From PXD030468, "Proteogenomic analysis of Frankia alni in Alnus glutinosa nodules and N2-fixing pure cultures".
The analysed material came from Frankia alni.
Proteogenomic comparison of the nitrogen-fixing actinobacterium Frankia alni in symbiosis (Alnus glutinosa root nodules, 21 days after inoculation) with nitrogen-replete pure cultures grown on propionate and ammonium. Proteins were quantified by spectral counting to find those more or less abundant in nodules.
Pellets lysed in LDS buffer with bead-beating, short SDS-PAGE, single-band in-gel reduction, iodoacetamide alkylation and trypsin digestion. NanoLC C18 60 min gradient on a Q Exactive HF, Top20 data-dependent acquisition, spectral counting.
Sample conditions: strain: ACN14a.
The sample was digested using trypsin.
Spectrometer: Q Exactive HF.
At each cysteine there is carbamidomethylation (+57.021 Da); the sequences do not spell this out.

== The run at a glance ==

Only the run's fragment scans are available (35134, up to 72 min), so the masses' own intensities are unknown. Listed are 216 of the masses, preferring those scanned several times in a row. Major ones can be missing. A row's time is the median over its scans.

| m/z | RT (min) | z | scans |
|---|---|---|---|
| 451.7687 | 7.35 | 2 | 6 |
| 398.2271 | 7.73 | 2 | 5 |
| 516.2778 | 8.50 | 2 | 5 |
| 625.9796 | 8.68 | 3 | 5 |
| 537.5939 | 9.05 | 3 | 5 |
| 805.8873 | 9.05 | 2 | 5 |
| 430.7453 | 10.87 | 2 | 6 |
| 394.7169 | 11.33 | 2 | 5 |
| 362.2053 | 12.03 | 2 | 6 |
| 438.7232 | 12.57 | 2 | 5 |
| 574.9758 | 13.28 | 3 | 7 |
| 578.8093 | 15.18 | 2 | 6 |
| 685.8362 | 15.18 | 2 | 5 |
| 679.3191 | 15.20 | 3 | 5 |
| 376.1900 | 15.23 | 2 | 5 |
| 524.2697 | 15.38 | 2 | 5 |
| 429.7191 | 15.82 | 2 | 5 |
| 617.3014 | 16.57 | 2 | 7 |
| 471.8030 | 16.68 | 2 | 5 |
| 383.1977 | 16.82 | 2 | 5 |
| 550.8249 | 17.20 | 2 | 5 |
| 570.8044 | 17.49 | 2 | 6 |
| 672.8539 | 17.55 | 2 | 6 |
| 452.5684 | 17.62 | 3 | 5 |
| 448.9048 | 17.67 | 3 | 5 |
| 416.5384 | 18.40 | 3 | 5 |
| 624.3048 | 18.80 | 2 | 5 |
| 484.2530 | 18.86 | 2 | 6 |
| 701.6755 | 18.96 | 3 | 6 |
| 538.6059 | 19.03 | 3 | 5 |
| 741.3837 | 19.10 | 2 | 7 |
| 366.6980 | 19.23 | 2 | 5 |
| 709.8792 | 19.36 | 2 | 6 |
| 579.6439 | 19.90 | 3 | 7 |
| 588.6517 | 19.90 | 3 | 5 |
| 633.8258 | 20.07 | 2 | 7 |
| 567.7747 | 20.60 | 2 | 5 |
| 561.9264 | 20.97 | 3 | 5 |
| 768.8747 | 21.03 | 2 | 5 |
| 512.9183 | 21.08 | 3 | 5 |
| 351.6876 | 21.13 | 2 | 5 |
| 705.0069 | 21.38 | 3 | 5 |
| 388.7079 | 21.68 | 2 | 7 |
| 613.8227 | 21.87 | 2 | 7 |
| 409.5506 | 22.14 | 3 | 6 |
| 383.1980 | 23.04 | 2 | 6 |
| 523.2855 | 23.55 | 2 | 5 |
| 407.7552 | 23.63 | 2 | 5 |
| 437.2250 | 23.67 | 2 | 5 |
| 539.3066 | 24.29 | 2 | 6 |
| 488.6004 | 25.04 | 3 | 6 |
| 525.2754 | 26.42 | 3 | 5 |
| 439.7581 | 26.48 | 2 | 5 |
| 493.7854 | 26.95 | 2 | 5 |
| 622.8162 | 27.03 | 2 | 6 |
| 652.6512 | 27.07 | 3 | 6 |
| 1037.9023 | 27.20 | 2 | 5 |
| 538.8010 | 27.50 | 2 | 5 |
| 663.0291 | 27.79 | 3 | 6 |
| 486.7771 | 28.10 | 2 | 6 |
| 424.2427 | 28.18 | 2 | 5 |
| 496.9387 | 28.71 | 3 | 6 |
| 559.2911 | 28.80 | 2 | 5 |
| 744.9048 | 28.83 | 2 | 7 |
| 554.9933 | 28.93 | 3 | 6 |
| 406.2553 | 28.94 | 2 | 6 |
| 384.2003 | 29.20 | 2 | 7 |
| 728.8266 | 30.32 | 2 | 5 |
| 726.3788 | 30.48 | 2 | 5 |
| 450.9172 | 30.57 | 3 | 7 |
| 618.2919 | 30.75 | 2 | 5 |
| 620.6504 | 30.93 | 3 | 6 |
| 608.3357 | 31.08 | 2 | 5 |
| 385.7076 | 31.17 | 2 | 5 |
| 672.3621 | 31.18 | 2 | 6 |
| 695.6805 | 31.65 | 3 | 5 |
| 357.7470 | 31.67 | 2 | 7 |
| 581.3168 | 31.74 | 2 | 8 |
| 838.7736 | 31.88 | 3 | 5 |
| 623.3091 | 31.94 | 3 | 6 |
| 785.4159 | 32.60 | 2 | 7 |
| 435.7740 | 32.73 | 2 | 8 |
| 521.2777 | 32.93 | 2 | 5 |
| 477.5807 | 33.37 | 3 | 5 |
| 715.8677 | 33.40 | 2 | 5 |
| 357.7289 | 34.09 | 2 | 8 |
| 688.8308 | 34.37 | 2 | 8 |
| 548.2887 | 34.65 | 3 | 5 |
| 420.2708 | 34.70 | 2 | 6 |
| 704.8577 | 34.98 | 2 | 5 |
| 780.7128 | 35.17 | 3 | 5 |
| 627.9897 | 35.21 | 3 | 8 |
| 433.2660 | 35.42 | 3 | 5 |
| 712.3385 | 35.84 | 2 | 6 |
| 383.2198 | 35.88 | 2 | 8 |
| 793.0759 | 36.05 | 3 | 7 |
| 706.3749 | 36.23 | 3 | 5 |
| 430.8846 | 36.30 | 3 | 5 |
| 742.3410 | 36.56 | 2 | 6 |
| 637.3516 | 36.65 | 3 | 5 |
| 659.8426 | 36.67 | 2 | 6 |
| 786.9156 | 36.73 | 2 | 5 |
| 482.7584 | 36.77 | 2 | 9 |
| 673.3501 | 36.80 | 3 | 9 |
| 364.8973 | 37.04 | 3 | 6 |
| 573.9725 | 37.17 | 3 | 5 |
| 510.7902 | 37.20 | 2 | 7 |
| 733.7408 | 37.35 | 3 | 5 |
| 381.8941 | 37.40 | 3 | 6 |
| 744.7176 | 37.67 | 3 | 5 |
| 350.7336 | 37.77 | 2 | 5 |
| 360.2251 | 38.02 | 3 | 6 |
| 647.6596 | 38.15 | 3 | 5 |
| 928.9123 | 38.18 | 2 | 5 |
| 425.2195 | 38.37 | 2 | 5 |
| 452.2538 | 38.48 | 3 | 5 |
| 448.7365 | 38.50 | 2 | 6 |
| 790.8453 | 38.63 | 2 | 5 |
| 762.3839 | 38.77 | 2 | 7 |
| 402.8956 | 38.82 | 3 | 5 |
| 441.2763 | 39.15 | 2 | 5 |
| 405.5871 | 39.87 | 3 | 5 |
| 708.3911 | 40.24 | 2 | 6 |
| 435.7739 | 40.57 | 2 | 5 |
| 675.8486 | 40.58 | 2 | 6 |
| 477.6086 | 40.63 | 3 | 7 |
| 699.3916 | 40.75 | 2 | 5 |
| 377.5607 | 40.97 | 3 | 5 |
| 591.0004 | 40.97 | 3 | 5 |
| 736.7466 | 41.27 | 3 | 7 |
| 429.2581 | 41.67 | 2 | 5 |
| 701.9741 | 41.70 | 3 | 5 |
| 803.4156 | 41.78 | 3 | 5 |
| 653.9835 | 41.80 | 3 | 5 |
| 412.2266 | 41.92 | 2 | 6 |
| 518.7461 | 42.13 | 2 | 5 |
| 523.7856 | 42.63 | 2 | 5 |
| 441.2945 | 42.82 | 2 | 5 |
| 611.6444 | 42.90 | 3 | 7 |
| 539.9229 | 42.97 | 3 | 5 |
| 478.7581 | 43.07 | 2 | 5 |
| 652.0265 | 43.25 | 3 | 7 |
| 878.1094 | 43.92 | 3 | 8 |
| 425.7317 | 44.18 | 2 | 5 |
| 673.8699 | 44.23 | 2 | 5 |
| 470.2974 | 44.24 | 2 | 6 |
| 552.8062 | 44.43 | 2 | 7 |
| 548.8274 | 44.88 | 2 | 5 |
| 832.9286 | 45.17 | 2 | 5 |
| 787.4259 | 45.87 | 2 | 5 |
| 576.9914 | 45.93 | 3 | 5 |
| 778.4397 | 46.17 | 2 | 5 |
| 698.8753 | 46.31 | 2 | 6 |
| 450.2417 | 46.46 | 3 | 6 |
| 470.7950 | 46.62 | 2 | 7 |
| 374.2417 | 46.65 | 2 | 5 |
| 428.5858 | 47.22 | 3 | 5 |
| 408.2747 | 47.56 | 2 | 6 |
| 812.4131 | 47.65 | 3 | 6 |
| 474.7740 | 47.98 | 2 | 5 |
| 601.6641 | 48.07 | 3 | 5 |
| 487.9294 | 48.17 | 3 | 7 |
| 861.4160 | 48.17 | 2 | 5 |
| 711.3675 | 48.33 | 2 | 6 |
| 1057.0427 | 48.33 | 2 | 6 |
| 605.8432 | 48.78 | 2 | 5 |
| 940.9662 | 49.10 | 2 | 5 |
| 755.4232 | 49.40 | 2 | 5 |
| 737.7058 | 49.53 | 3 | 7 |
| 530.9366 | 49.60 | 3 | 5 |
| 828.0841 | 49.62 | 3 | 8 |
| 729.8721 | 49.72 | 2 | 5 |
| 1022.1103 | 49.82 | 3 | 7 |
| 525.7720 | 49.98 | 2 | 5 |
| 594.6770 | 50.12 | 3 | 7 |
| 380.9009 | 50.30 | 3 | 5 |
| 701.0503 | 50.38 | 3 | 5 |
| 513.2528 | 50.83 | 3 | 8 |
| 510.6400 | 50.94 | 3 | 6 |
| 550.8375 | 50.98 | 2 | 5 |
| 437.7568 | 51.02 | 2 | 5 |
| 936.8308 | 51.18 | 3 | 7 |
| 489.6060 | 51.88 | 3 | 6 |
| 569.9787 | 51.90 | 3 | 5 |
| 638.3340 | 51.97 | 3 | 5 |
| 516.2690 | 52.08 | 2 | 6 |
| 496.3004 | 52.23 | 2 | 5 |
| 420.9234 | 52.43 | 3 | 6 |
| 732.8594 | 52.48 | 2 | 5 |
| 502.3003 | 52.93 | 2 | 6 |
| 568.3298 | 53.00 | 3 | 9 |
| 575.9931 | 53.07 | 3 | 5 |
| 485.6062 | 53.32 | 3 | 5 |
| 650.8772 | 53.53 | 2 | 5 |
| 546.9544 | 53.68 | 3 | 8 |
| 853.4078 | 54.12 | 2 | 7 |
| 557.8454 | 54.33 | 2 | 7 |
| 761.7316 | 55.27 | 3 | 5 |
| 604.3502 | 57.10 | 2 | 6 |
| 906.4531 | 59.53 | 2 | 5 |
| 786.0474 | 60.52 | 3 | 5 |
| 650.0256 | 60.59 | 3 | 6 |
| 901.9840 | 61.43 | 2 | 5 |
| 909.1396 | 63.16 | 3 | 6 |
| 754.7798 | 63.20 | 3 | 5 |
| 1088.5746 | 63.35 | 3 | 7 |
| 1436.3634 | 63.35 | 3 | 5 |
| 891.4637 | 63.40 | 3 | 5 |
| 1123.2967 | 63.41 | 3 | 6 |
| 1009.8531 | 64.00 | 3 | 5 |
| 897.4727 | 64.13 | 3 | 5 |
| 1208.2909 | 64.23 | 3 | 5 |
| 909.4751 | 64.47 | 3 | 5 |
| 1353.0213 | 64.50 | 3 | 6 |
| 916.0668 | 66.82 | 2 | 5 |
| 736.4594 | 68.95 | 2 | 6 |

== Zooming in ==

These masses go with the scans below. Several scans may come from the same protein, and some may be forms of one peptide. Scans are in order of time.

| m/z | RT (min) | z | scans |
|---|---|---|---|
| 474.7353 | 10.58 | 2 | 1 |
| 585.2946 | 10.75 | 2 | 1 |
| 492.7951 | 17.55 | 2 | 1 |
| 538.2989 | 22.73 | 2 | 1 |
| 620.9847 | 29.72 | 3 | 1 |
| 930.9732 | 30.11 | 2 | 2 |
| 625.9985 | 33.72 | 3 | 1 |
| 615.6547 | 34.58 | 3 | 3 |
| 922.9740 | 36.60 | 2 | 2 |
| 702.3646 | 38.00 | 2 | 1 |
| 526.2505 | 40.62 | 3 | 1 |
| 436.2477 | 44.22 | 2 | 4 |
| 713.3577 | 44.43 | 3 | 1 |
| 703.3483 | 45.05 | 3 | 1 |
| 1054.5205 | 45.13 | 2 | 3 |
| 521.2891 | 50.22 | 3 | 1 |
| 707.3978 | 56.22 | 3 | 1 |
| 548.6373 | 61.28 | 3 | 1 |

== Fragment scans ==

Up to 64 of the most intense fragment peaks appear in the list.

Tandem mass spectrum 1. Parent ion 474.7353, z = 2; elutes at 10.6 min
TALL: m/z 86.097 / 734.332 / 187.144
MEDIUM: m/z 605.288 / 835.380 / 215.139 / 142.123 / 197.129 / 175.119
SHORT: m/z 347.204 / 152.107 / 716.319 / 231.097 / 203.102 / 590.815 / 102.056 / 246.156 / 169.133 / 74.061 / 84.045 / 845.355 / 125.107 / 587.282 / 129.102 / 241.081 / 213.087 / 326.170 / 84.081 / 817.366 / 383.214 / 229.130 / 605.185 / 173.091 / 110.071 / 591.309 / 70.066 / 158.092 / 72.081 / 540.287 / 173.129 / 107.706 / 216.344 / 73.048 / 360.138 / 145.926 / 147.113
Peptide candidates:
#1 LTEEETAR [99%]
From: ATP-dependent protease, Hsp 100, part of multi-chaperone system with DnaK, DnaJ, and GrpE (clpB, Q0RB85)
Matched peaks:
y1	175.119
y2	246.156
y3	347.204
y5	605.288
y6	734.332
y7	835.380
b2	215.139
y1-17	158.092
y2-17	229.130
y5-18	587.282
y6-18	716.319
y7-18	817.366
b2-18	197.129
b3-18	326.170
a2	187.144
internal TA	173.091
internal TE-28	203.102
internal TE-18	213.087
internal TE	231.097
internal TEE	360.138
immonium T	74.061
immonium E-18	84.045
immonium L/I	86.097
immonium E	102.056

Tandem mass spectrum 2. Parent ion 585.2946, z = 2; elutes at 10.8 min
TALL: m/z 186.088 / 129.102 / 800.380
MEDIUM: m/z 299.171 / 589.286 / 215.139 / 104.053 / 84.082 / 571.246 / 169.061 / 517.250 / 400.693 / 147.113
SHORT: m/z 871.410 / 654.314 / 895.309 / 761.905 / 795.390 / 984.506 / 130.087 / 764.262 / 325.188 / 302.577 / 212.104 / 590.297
Peptide candidates:
#1 GQLAPNPHAHQ [90%]
From: SnoaL-like polyketide cyclase (FRAAL4775, Q0RGH1)
Matched peaks:
y5	589.286
y7	800.380
y7^2	400.693
y8	871.410
y9	984.506
b2	186.088
b3	299.171
b2-17	169.061
internal PN	212.104
internal PNPHA	517.250
internal PNPHAH	654.314

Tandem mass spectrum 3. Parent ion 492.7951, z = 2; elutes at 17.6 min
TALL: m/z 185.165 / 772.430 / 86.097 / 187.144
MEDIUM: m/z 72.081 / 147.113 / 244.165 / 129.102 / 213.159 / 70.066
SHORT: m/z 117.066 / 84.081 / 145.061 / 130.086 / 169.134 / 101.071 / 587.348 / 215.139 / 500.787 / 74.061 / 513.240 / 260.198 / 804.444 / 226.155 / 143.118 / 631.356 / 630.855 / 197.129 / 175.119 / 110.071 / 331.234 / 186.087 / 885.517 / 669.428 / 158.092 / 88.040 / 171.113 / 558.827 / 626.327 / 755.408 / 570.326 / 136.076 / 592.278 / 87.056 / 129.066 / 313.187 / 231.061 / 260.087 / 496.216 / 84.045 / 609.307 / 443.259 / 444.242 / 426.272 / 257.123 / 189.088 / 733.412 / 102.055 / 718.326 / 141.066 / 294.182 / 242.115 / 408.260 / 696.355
Peptide candidates:
#1 VIGQQQAIK [99%]
From: ATP-dependent protease, Hsp 100, part of multi-chaperone system with DnaK, DnaJ, and GrpE (clpB, Q0RB85)
Matched peaks:
y1	147.113
y2	260.198
y3	331.234
y5	587.348
y5^2	294.182
y7	772.430
y8	885.517
y8^2	443.259
b2	213.159
y1-18	129.102
y1-17	130.086
y5-17	570.326
y7-17	755.408
a2	185.165
internal IG-28	143.118
internal GQ-28	158.092
internal IG	171.113
internal GQ	186.087
internal QQ	257.123
internal QAI	313.187
immonium V	72.081
immonium Q-17	84.045
immonium K-17	84.081
immonium L/I	86.097
immonium Q	101.071

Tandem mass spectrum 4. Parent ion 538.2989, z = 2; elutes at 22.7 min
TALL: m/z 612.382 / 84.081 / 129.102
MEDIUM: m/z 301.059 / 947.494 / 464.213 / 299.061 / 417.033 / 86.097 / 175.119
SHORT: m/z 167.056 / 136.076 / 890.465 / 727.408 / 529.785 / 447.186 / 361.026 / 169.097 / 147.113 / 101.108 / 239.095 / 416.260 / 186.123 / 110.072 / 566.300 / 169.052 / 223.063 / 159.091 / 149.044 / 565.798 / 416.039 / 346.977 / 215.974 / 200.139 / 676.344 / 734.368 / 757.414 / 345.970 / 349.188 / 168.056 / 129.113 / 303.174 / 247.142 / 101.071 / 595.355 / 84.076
Peptide candidates:
#1 KGYDPVLGAR [99%]
From: ATP-dependent protease, Hsp 100, part of multi-chaperone system with DnaK, DnaJ, and GrpE (clpB, Q0RB85)
Matched peaks:
y1	175.119
y3	303.174
y4	416.260
y6	612.382
y7	727.408
y8	890.465
y9	947.494
b2	186.123
b3	349.188
b4	464.213
y6-17	595.355
b2-17	169.097
b4-17	447.186
a1	101.108
prec-17^2	529.785
immonium K-17	84.081
immonium L/I	86.097
immonium R	129.113
immonium Y	136.076

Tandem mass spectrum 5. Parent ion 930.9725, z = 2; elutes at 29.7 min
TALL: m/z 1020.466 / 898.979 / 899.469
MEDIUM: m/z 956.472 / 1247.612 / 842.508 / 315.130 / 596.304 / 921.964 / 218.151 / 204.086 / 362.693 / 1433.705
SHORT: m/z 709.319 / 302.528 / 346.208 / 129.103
Peptide candidates:
#1 EANLSVVKPVDTM(ox)DGAAK [90%]
From: Succinate--CoA ligase [ADP-forming] subunit beta (sucC, Q0RRK0)
Matched peaks:
y2	218.151
y4	346.208
y7	709.319
y10	1020.466
y12	1247.612
b3	315.130
y1-18	129.103
y10-64	956.472
b6-18	596.304
prec-18^2	921.964

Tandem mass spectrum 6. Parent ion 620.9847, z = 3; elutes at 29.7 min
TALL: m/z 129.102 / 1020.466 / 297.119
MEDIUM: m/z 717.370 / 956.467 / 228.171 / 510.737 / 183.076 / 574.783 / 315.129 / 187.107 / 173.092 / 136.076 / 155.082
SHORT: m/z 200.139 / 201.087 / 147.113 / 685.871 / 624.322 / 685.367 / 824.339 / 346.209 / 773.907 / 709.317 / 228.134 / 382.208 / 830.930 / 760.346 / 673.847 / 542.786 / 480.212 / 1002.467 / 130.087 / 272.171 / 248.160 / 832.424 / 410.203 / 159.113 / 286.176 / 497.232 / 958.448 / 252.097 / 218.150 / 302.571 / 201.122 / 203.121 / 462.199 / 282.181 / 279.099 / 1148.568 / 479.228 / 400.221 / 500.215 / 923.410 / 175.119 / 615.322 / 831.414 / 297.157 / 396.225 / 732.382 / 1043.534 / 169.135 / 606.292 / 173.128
The same neutral mass as scan 5, in a different charge state and at about the same time. The peaks in common include scan 5's b3, y2, y4, y7 and y10.
Peptide candidates:
#1 EANLSVVKPVDTM(ox)DGAAK [99%]
From: Succinate--CoA ligase [ADP-forming] subunit beta (sucC, Q0RRK0)
Matched peaks:
y1	147.113
y2	218.150
y4	346.209
y7	709.317
y8	824.339
y9	923.410
y10	1020.466
y10^2	510.737
y11	1148.568
y11^2	574.783
y12^2	624.322
y13^2	673.847
y14^2	717.370
y15^2	773.907
y16^2	830.930
b2	201.087
b3	315.129
y1-18	129.102
y1-17	130.087
y2-18	200.139
y2-17	201.122
y8-64	760.346
y10-64	956.467
y10-18	1002.467
y11-64^2	542.786
y14-64^2	685.367
b2-18	183.076
b3-18	297.119
b4-18	410.203
b5-18	497.232
a2	173.092
internal SV-28	159.113
internal SV	187.107
internal NL	228.134
internal VK	228.171
internal SVV	286.176
y14-64^2 iso1	685.871

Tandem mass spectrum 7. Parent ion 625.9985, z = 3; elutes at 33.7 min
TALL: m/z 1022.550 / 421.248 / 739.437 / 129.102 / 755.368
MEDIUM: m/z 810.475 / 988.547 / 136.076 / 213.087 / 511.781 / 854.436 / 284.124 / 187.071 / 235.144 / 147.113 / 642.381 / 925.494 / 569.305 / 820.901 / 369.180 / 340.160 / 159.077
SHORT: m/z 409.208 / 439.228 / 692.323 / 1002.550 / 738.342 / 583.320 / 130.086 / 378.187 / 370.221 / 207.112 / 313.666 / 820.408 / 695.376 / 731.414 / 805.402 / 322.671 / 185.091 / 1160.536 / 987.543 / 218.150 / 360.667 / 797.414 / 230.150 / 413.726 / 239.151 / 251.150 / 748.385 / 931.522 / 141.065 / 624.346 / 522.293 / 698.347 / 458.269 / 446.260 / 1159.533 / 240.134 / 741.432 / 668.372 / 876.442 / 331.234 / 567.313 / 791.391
Peptide candidates:
#1 GETKPNQVPDAPPVDLAK [99%]
From: ATP-dependent protease, Hsp 100, part of multi-chaperone system with DnaK, DnaJ, and GrpE (clpB, Q0RB85)
Matched peaks:
y1	147.113
y2	218.150
y3	331.234
y4	446.260
y6	642.381
y7	739.437
y7^2	370.221
y8	810.475
y9	925.494
y10	1022.550
y10^2	511.781
b2	187.071
b7	755.368
b7^2	378.187
b8	854.436
y1-18	129.102
y1-17	130.086
b7-17	738.342
b7-18^2	369.180
a2	159.077
internal PD-28	185.091
internal PD	213.087
internal TK	230.150
internal PDA	284.124
internal PNQ	340.160
internal PPVD	409.208
internal PNQV	439.228
internal PPVDL	522.293

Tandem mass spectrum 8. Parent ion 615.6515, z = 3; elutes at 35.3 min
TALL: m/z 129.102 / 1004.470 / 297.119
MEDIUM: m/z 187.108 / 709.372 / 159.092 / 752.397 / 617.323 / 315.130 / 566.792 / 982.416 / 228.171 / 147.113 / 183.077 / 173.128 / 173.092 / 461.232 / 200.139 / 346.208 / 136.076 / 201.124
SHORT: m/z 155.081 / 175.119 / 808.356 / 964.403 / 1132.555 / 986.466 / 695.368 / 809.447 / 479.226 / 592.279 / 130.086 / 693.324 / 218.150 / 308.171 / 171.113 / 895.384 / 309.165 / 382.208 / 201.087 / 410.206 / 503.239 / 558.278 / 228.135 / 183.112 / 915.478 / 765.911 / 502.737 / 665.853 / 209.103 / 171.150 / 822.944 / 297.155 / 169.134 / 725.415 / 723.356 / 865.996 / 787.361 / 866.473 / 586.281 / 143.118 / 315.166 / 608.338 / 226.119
Against scan 5, this peptide measures about 16.00 Da lighter. The peaks in common include that scan's b3, y2 and y4. Shifted by that mass: scan 5's y7 to 693.324, y10 to 1004.470.
Peptide candidates:
#1 EANLSVVKPVDTMDGAAK [99%]
From: Succinate--CoA ligase [ADP-forming] subunit beta (sucC, Q0RRK0)
Matched peaks:
y1	147.113
y2	218.150
y4	346.208
y5	461.232
y6	592.279
y7	693.324
y8	808.356
y10	1004.470
y10^2	502.737
y11	1132.555
y11^2	566.792
y13^2	665.853
y14^2	709.372
y15^2	765.911
y16^2	822.944
b2	201.087
b3	315.130
y1-18	129.102
y1-17	130.086
y2-18	200.139
y2-17	201.124
y10-18	986.466
y11-17^2	558.278
b2-18	183.077
b3-18	297.119
b4-18	410.206
b7-18	695.368
a2	173.092
internal SV	187.108
internal NL	228.135
internal VK	228.171
internal NLS-18	297.155
internal NLS	315.166
y10^2 iso1	503.239
Probable co-eluting peptide: SEERTYESIGSGSVFAK, 3+, precursor 616.30. Ions: y6 608.338, y8 752.397, b7 895.384, b8 982.416

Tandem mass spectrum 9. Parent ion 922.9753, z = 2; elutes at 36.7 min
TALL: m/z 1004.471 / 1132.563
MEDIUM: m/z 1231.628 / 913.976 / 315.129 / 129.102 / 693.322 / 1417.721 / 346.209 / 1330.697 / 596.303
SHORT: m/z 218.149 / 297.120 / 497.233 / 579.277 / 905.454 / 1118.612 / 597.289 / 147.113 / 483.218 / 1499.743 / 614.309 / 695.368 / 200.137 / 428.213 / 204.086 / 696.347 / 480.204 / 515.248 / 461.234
Same neutral mass as scan 8, in a different charge state. The peaks in common include scan 8's b3, y1, y2, y4, y5, y7, y10 and y11.
Peptide candidates:
#1 EANLSVVKPVDTMDGAAK [99%]
From: Succinate--CoA ligase [ADP-forming] subunit beta (sucC, Q0RRK0)
Matched peaks:
y1	147.113
y2	218.149
y4	346.209
y5	461.234
y7	693.322
y10	1004.471
y11	1132.563
y12	1231.628
y13	1330.697
y14	1417.721
b3	315.129
b4	428.213
b5	515.248
b6	614.309
b14	1499.743
y1-18	129.102
y2-18	200.137
b3-18	297.120
b5-18	497.233
b6-18	596.303
b6-17	597.289
b7-18	695.368
b7-17	696.347
prec-18^2	913.976

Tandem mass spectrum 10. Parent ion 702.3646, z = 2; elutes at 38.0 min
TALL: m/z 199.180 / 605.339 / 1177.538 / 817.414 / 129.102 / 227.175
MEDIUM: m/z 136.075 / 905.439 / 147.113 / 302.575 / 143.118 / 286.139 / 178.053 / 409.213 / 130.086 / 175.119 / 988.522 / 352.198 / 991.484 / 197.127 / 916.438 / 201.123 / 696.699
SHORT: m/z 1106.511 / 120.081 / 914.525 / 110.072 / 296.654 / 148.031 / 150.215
Peptide candidates:
#1 LLADSSPDPVYAR [99%]
From: Aminopyrimidine aminohydrolase (FRAAL1555, Q0RQG4)
Matched peaks:
y1	175.119
y3	409.213
y5	605.339
y7	817.414
y9	991.484
y10	1106.511
y11	1177.538
b2	227.175
a2	199.180
internal PV	197.127
immonium Y	136.075

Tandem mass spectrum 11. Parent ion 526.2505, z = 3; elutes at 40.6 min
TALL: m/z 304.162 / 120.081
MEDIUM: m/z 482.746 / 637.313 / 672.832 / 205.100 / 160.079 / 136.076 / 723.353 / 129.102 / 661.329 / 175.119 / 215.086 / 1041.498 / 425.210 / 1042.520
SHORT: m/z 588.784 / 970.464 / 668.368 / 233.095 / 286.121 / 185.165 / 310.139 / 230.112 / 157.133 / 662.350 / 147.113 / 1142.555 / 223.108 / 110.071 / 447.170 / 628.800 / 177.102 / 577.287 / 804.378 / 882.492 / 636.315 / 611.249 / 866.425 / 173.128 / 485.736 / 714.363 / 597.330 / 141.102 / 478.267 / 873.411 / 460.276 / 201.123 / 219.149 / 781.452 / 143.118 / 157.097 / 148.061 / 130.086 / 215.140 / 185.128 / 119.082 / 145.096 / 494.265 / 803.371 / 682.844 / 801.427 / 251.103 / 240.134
Peptide candidates:
#1 MTAPPDLREFDER [95%]
From: ATP-dependent protease, Hsp 100, part of multi-chaperone system with DnaK, DnaJ, and GrpE (clpB, Q0RB85)
Matched peaks:
y1	175.119
y2	304.162
y7^2	482.746
y9^2	588.784
y10^2	637.313
y10^3	425.210
y11^2	672.832
y12^2	723.353
b2	233.095
y10-17^2	628.800
b2-18	215.086
b3-18	286.121
a2	205.100
internal PPD	310.139
immonium F	120.081

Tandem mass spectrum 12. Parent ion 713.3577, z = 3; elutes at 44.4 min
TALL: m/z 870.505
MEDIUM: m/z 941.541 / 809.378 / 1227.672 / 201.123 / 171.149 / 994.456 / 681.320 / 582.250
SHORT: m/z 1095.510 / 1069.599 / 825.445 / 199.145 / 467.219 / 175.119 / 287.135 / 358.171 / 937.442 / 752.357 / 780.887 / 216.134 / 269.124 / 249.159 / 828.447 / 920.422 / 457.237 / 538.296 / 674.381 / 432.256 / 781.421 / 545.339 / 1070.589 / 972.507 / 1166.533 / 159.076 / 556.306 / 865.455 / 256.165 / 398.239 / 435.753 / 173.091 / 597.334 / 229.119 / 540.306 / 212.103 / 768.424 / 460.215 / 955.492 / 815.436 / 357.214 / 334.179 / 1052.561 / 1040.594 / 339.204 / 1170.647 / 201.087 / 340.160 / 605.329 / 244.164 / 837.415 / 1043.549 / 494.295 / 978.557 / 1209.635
Peptide candidates:
#1 DISKGPGIGFATGQGAVDYER [98%]
From: ATP-dependent protease, Hsp 100, part of multi-chaperone system with DnaK, DnaJ, and GrpE (clpB, Q0RB85)
Matched peaks:
y1	175.119
y3	467.219
y4	582.250
y5	681.320
y6	752.357
y7	809.378
y8	937.442
y9	994.456
y10	1095.510
y11	1166.533
b2	229.119
b8	768.424
b9	825.445
b10	972.507
b11	1043.549
y2-17	287.135
y8-18^2	460.215
a2	201.123
internal GPG	212.103
internal ATGQ	358.171

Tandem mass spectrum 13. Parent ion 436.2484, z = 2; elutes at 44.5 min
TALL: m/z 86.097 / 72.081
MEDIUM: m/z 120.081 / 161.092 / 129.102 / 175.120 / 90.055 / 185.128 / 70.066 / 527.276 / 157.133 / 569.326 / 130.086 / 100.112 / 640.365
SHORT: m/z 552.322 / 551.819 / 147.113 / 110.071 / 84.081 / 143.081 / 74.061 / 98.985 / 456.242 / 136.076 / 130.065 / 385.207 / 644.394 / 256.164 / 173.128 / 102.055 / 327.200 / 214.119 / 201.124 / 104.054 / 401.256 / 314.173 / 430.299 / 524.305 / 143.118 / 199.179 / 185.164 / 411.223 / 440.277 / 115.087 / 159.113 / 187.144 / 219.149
Peptide candidates:
#1 LAAELAAAAA [99%]
From: Succinate--CoA ligase [ADP-forming] subunit beta (sucC, Q0RRK0)
Matched peaks:
y1	90.055
y2	161.092
b2	185.128
b3	256.164
b4	385.207
b6	569.326
b7	640.365
y2-18	143.081
y3-18	214.119
a2	157.133
internal AEL	314.173
internal LAAA	327.200
immonium L/I	86.097
immonium E	102.055

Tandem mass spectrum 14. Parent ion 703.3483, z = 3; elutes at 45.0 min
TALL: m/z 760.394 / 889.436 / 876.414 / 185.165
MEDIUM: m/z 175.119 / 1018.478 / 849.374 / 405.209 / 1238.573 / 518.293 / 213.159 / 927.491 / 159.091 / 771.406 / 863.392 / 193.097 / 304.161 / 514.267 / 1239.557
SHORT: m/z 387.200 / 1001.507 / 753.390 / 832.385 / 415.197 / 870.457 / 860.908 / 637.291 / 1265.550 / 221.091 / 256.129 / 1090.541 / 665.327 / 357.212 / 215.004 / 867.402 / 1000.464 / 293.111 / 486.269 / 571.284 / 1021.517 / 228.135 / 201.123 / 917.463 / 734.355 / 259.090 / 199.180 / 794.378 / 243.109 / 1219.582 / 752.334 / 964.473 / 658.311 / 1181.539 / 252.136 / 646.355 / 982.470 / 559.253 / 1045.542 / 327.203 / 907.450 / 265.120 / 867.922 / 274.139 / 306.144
Peptide candidates:
#1 LVGSPPGYVGYEEGGQLTER [99%]
From: ATP-dependent protease, Hsp 100, part of multi-chaperone system with DnaK, DnaJ, and GrpE (clpB, Q0RB85)
Matched peaks:
y1	175.119
y2	304.161
y3	405.209
y4	518.293
y5	646.355
y7	760.394
y8	889.436
y9	1018.478
y10	1181.539
y11	1238.573
y16^2	876.414
b2	213.159
b4	357.212
b8	771.406
b10	927.491
y3-18	387.200
y9-18	1000.464
y16-18^2	867.402
b8-18	753.390
a2	185.165
internal GY-28	193.097
internal GY	221.091
internal GGQ	243.109
internal PPG	252.136
internal EE	259.090
internal YE-28	265.120
internal YE	293.111
internal PPGY	415.197
internal PPGYV	514.267
internal PPGYVG	571.284

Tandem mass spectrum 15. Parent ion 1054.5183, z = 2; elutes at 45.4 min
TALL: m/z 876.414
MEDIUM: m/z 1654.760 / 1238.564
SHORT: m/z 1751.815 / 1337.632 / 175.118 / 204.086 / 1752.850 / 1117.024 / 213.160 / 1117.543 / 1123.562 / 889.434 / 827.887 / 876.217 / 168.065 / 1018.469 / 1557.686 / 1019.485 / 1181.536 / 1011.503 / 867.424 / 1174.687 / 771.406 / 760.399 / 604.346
Same neutral mass as scan 14, at another charge and at about the same time. Recurring here: scan 14's b8, y1, y7, y8, y9, y10, y11 and y16^2.
Peptide candidates:
#1 LVGSPPGYVGYEEGGQLTER [99%]
From: ATP-dependent protease, Hsp 100, part of multi-chaperone system with DnaK, DnaJ, and GrpE (clpB, Q0RB85)
Matched peaks:
y1	175.118
y7	760.399
y8	889.434
y9	1018.469
y10	1181.536
y11	1238.564
y12	1337.632
y15	1654.760
y15^2	827.887
y16	1751.815
y16^2	876.414
b2	213.160
b8	771.406

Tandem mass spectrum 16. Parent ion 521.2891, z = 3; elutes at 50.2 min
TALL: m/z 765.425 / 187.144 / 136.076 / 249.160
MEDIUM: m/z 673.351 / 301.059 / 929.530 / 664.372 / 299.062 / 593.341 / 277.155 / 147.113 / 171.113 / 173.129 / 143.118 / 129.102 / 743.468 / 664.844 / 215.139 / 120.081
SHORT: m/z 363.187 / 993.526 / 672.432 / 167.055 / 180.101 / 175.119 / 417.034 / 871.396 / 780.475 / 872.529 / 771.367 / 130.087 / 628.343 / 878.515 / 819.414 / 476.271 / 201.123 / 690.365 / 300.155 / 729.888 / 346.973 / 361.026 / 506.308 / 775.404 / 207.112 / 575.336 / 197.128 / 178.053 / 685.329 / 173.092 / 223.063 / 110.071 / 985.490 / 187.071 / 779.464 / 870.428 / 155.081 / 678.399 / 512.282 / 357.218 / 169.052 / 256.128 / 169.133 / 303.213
Peptide candidates:
#1 TIQREIEDVLSEK selected as M+2 [90%]
From: ATP-dependent protease, Hsp 100, part of multi-chaperone system with DnaK, DnaJ, and GrpE (clpB, Q0RB85)
Matched peaks:
y1	147.113
y3	363.187
y4	476.271
y5	575.336
y6	690.365
y7	819.414
y11^2	673.351
y12^2	729.888
b2	215.139
b5	628.343
b8	985.490
y1-18	129.102
y1-17	130.087
y3-18^2	173.092
y11-17^2	664.844
b2-18	197.128
a2	187.144

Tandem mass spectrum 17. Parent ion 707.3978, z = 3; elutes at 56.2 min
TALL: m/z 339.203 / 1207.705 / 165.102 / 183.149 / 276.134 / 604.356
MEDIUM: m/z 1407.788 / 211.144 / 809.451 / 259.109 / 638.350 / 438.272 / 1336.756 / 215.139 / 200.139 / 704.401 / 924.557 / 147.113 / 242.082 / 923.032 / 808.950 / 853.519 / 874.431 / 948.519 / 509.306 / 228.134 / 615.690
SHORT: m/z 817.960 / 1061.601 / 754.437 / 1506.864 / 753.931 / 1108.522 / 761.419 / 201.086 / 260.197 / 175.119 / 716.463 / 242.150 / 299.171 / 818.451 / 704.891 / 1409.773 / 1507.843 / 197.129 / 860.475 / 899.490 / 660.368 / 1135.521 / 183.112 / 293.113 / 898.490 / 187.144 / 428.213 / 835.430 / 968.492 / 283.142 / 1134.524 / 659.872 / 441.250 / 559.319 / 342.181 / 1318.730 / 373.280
Peptide candidates:
#1 FQPIQVAEPSVAHTIEILK [99%]
From: ATP-dependent protease, Hsp 100, part of multi-chaperone system with DnaK, DnaJ, and GrpE (clpB, Q0RB85)
Matched peaks:
y1	147.113
y2	260.197
y3	373.280
y3^2	187.144
y6	716.463
y7	853.519
y8	924.557
y11	1207.705
y11^2	604.356
y12	1336.756
y13	1407.788
y13^2	704.401
y14	1506.864
y14^2	753.931
y15^2	817.960
y17^2	923.032
y17^3	615.690
b2	276.134
y12-18	1318.730
y12-18^2	659.872
y12-17^2	660.368
y15-18^2	808.950
y15-17^2	809.451
b2-17	259.109
internal PI-28	183.149
internal TI-18	197.129
internal QV-28	200.139
internal AE	201.086
internal PI	211.144
internal TI	215.139
internal QV	228.134
internal IQ	242.150
internal QVA	299.171
internal QPI	339.203
internal QVAE	428.213
internal PIQV	438.272
internal PIQVA	509.306
internal PIQVAE	638.350
y14^2 iso1	754.437

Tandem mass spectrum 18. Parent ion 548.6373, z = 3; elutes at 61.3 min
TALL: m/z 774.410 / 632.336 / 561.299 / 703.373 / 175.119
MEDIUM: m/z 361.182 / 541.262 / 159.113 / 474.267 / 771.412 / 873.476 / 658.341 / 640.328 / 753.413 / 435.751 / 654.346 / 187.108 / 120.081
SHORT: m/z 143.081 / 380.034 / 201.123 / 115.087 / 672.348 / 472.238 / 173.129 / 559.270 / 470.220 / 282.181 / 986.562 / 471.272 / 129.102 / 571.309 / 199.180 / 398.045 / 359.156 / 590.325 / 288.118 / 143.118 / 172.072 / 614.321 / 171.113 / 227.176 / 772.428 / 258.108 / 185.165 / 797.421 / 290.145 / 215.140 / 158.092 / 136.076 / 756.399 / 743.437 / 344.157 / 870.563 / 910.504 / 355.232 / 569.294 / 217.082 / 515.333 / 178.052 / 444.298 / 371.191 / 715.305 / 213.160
Peptide candidates:
#1 VSITDAALVAAASLADR [99%]
From: ATP-dependent protease, Hsp 100, part of multi-chaperone system with DnaK, DnaJ, and GrpE (clpB, Q0RB85)
Matched peaks:
y1	175.119
y2	290.145
y3	361.182
y4	474.267
y5	561.299
y6	632.336
y7	703.373
y8	774.410
y9	873.476
y10	986.562
b2	187.108
b7	658.341
y1-17	158.092
y3-17	344.157
y6-18	614.321
y8-18	756.399
b3-18	282.181
b6-18	569.294
b7-18	640.328
b8-18	753.413
a2	159.113
internal AA-28	115.087
internal AA	143.081
internal VA-28	143.118
internal VA	171.113
internal SI-28	173.129
internal LV-28	185.165
internal SI	201.123
internal LV	213.160
internal IT	215.140
internal TD	217.082
internal DAA	258.108
internal TDA	288.118
internal AALV	355.232
internal TDAA	359.156
internal DAAL	371.191

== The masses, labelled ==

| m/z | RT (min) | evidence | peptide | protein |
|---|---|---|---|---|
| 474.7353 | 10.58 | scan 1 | LTEEETAR | clpB |
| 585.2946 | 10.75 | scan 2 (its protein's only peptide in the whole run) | GQLAPNPHAHQ | SnoaL-like polyketide cyclase (Q0RGH1) (rests on one peptide) |
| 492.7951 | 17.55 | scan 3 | VIGQQQAIK | clpB |
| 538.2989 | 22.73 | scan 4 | KGYDPVLGAR | clpB |
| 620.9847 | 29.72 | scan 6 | EANLSVVKPVDTM(ox)DGAAK | sucC |
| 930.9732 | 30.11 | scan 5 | EANLSVVKPVDTM(ox)DGAAK | sucC |
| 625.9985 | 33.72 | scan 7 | GETKPNQVPDAPPVDLAK | clpB |
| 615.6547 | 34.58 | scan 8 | EANLSVVKPVDTMDGAAK | sucC |
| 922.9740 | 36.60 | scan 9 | EANLSVVKPVDTMDGAAK | sucC |
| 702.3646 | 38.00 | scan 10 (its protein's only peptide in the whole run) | LLADSSPDPVYAR | Aminopyrimidine aminohydrolase (Q0RQG4) (rests on one peptide) |
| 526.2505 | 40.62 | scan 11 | MTAPPDLREFDER | clpB |
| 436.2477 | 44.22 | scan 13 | LAAELAAAAA | sucC |
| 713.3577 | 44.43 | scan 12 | DISKGPGIGFATGQGAVDYER | clpB |
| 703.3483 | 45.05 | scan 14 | LVGSPPGYVGYEEGGQLTER | clpB |
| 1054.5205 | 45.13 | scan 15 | LVGSPPGYVGYEEGGQLTER | clpB |
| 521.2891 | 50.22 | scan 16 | TIQREIEDVLSEK selected as M+2 | clpB |
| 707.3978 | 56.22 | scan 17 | FQPIQVAEPSVAHTIEILK | clpB |
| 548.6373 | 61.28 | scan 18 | VSITDAALVAAASLADR | clpB |

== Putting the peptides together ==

- Scans 1, 3, 4, 7, 11, 12, 14, 15, 16, 17 and 18: 10 peptides of ATP-dependent protease, Hsp 100, part of multi-chaperone system with DnaK, DnaJ, and GrpE (clpB, Q0RB85). These scans cover residues 339-357, 369-385, 412-424, 496-503, 515-523, 591-610, 669-689, 759-768, 773-785 and 814-831 of its 834 residues.
- Scans 5, 6, 8, 9 and 13: 2 peptides of Succinate--CoA ligase [ADP-forming] subunit beta (sucC, Q0RRK0). These scans cover residues 378-405 of its 405 residues.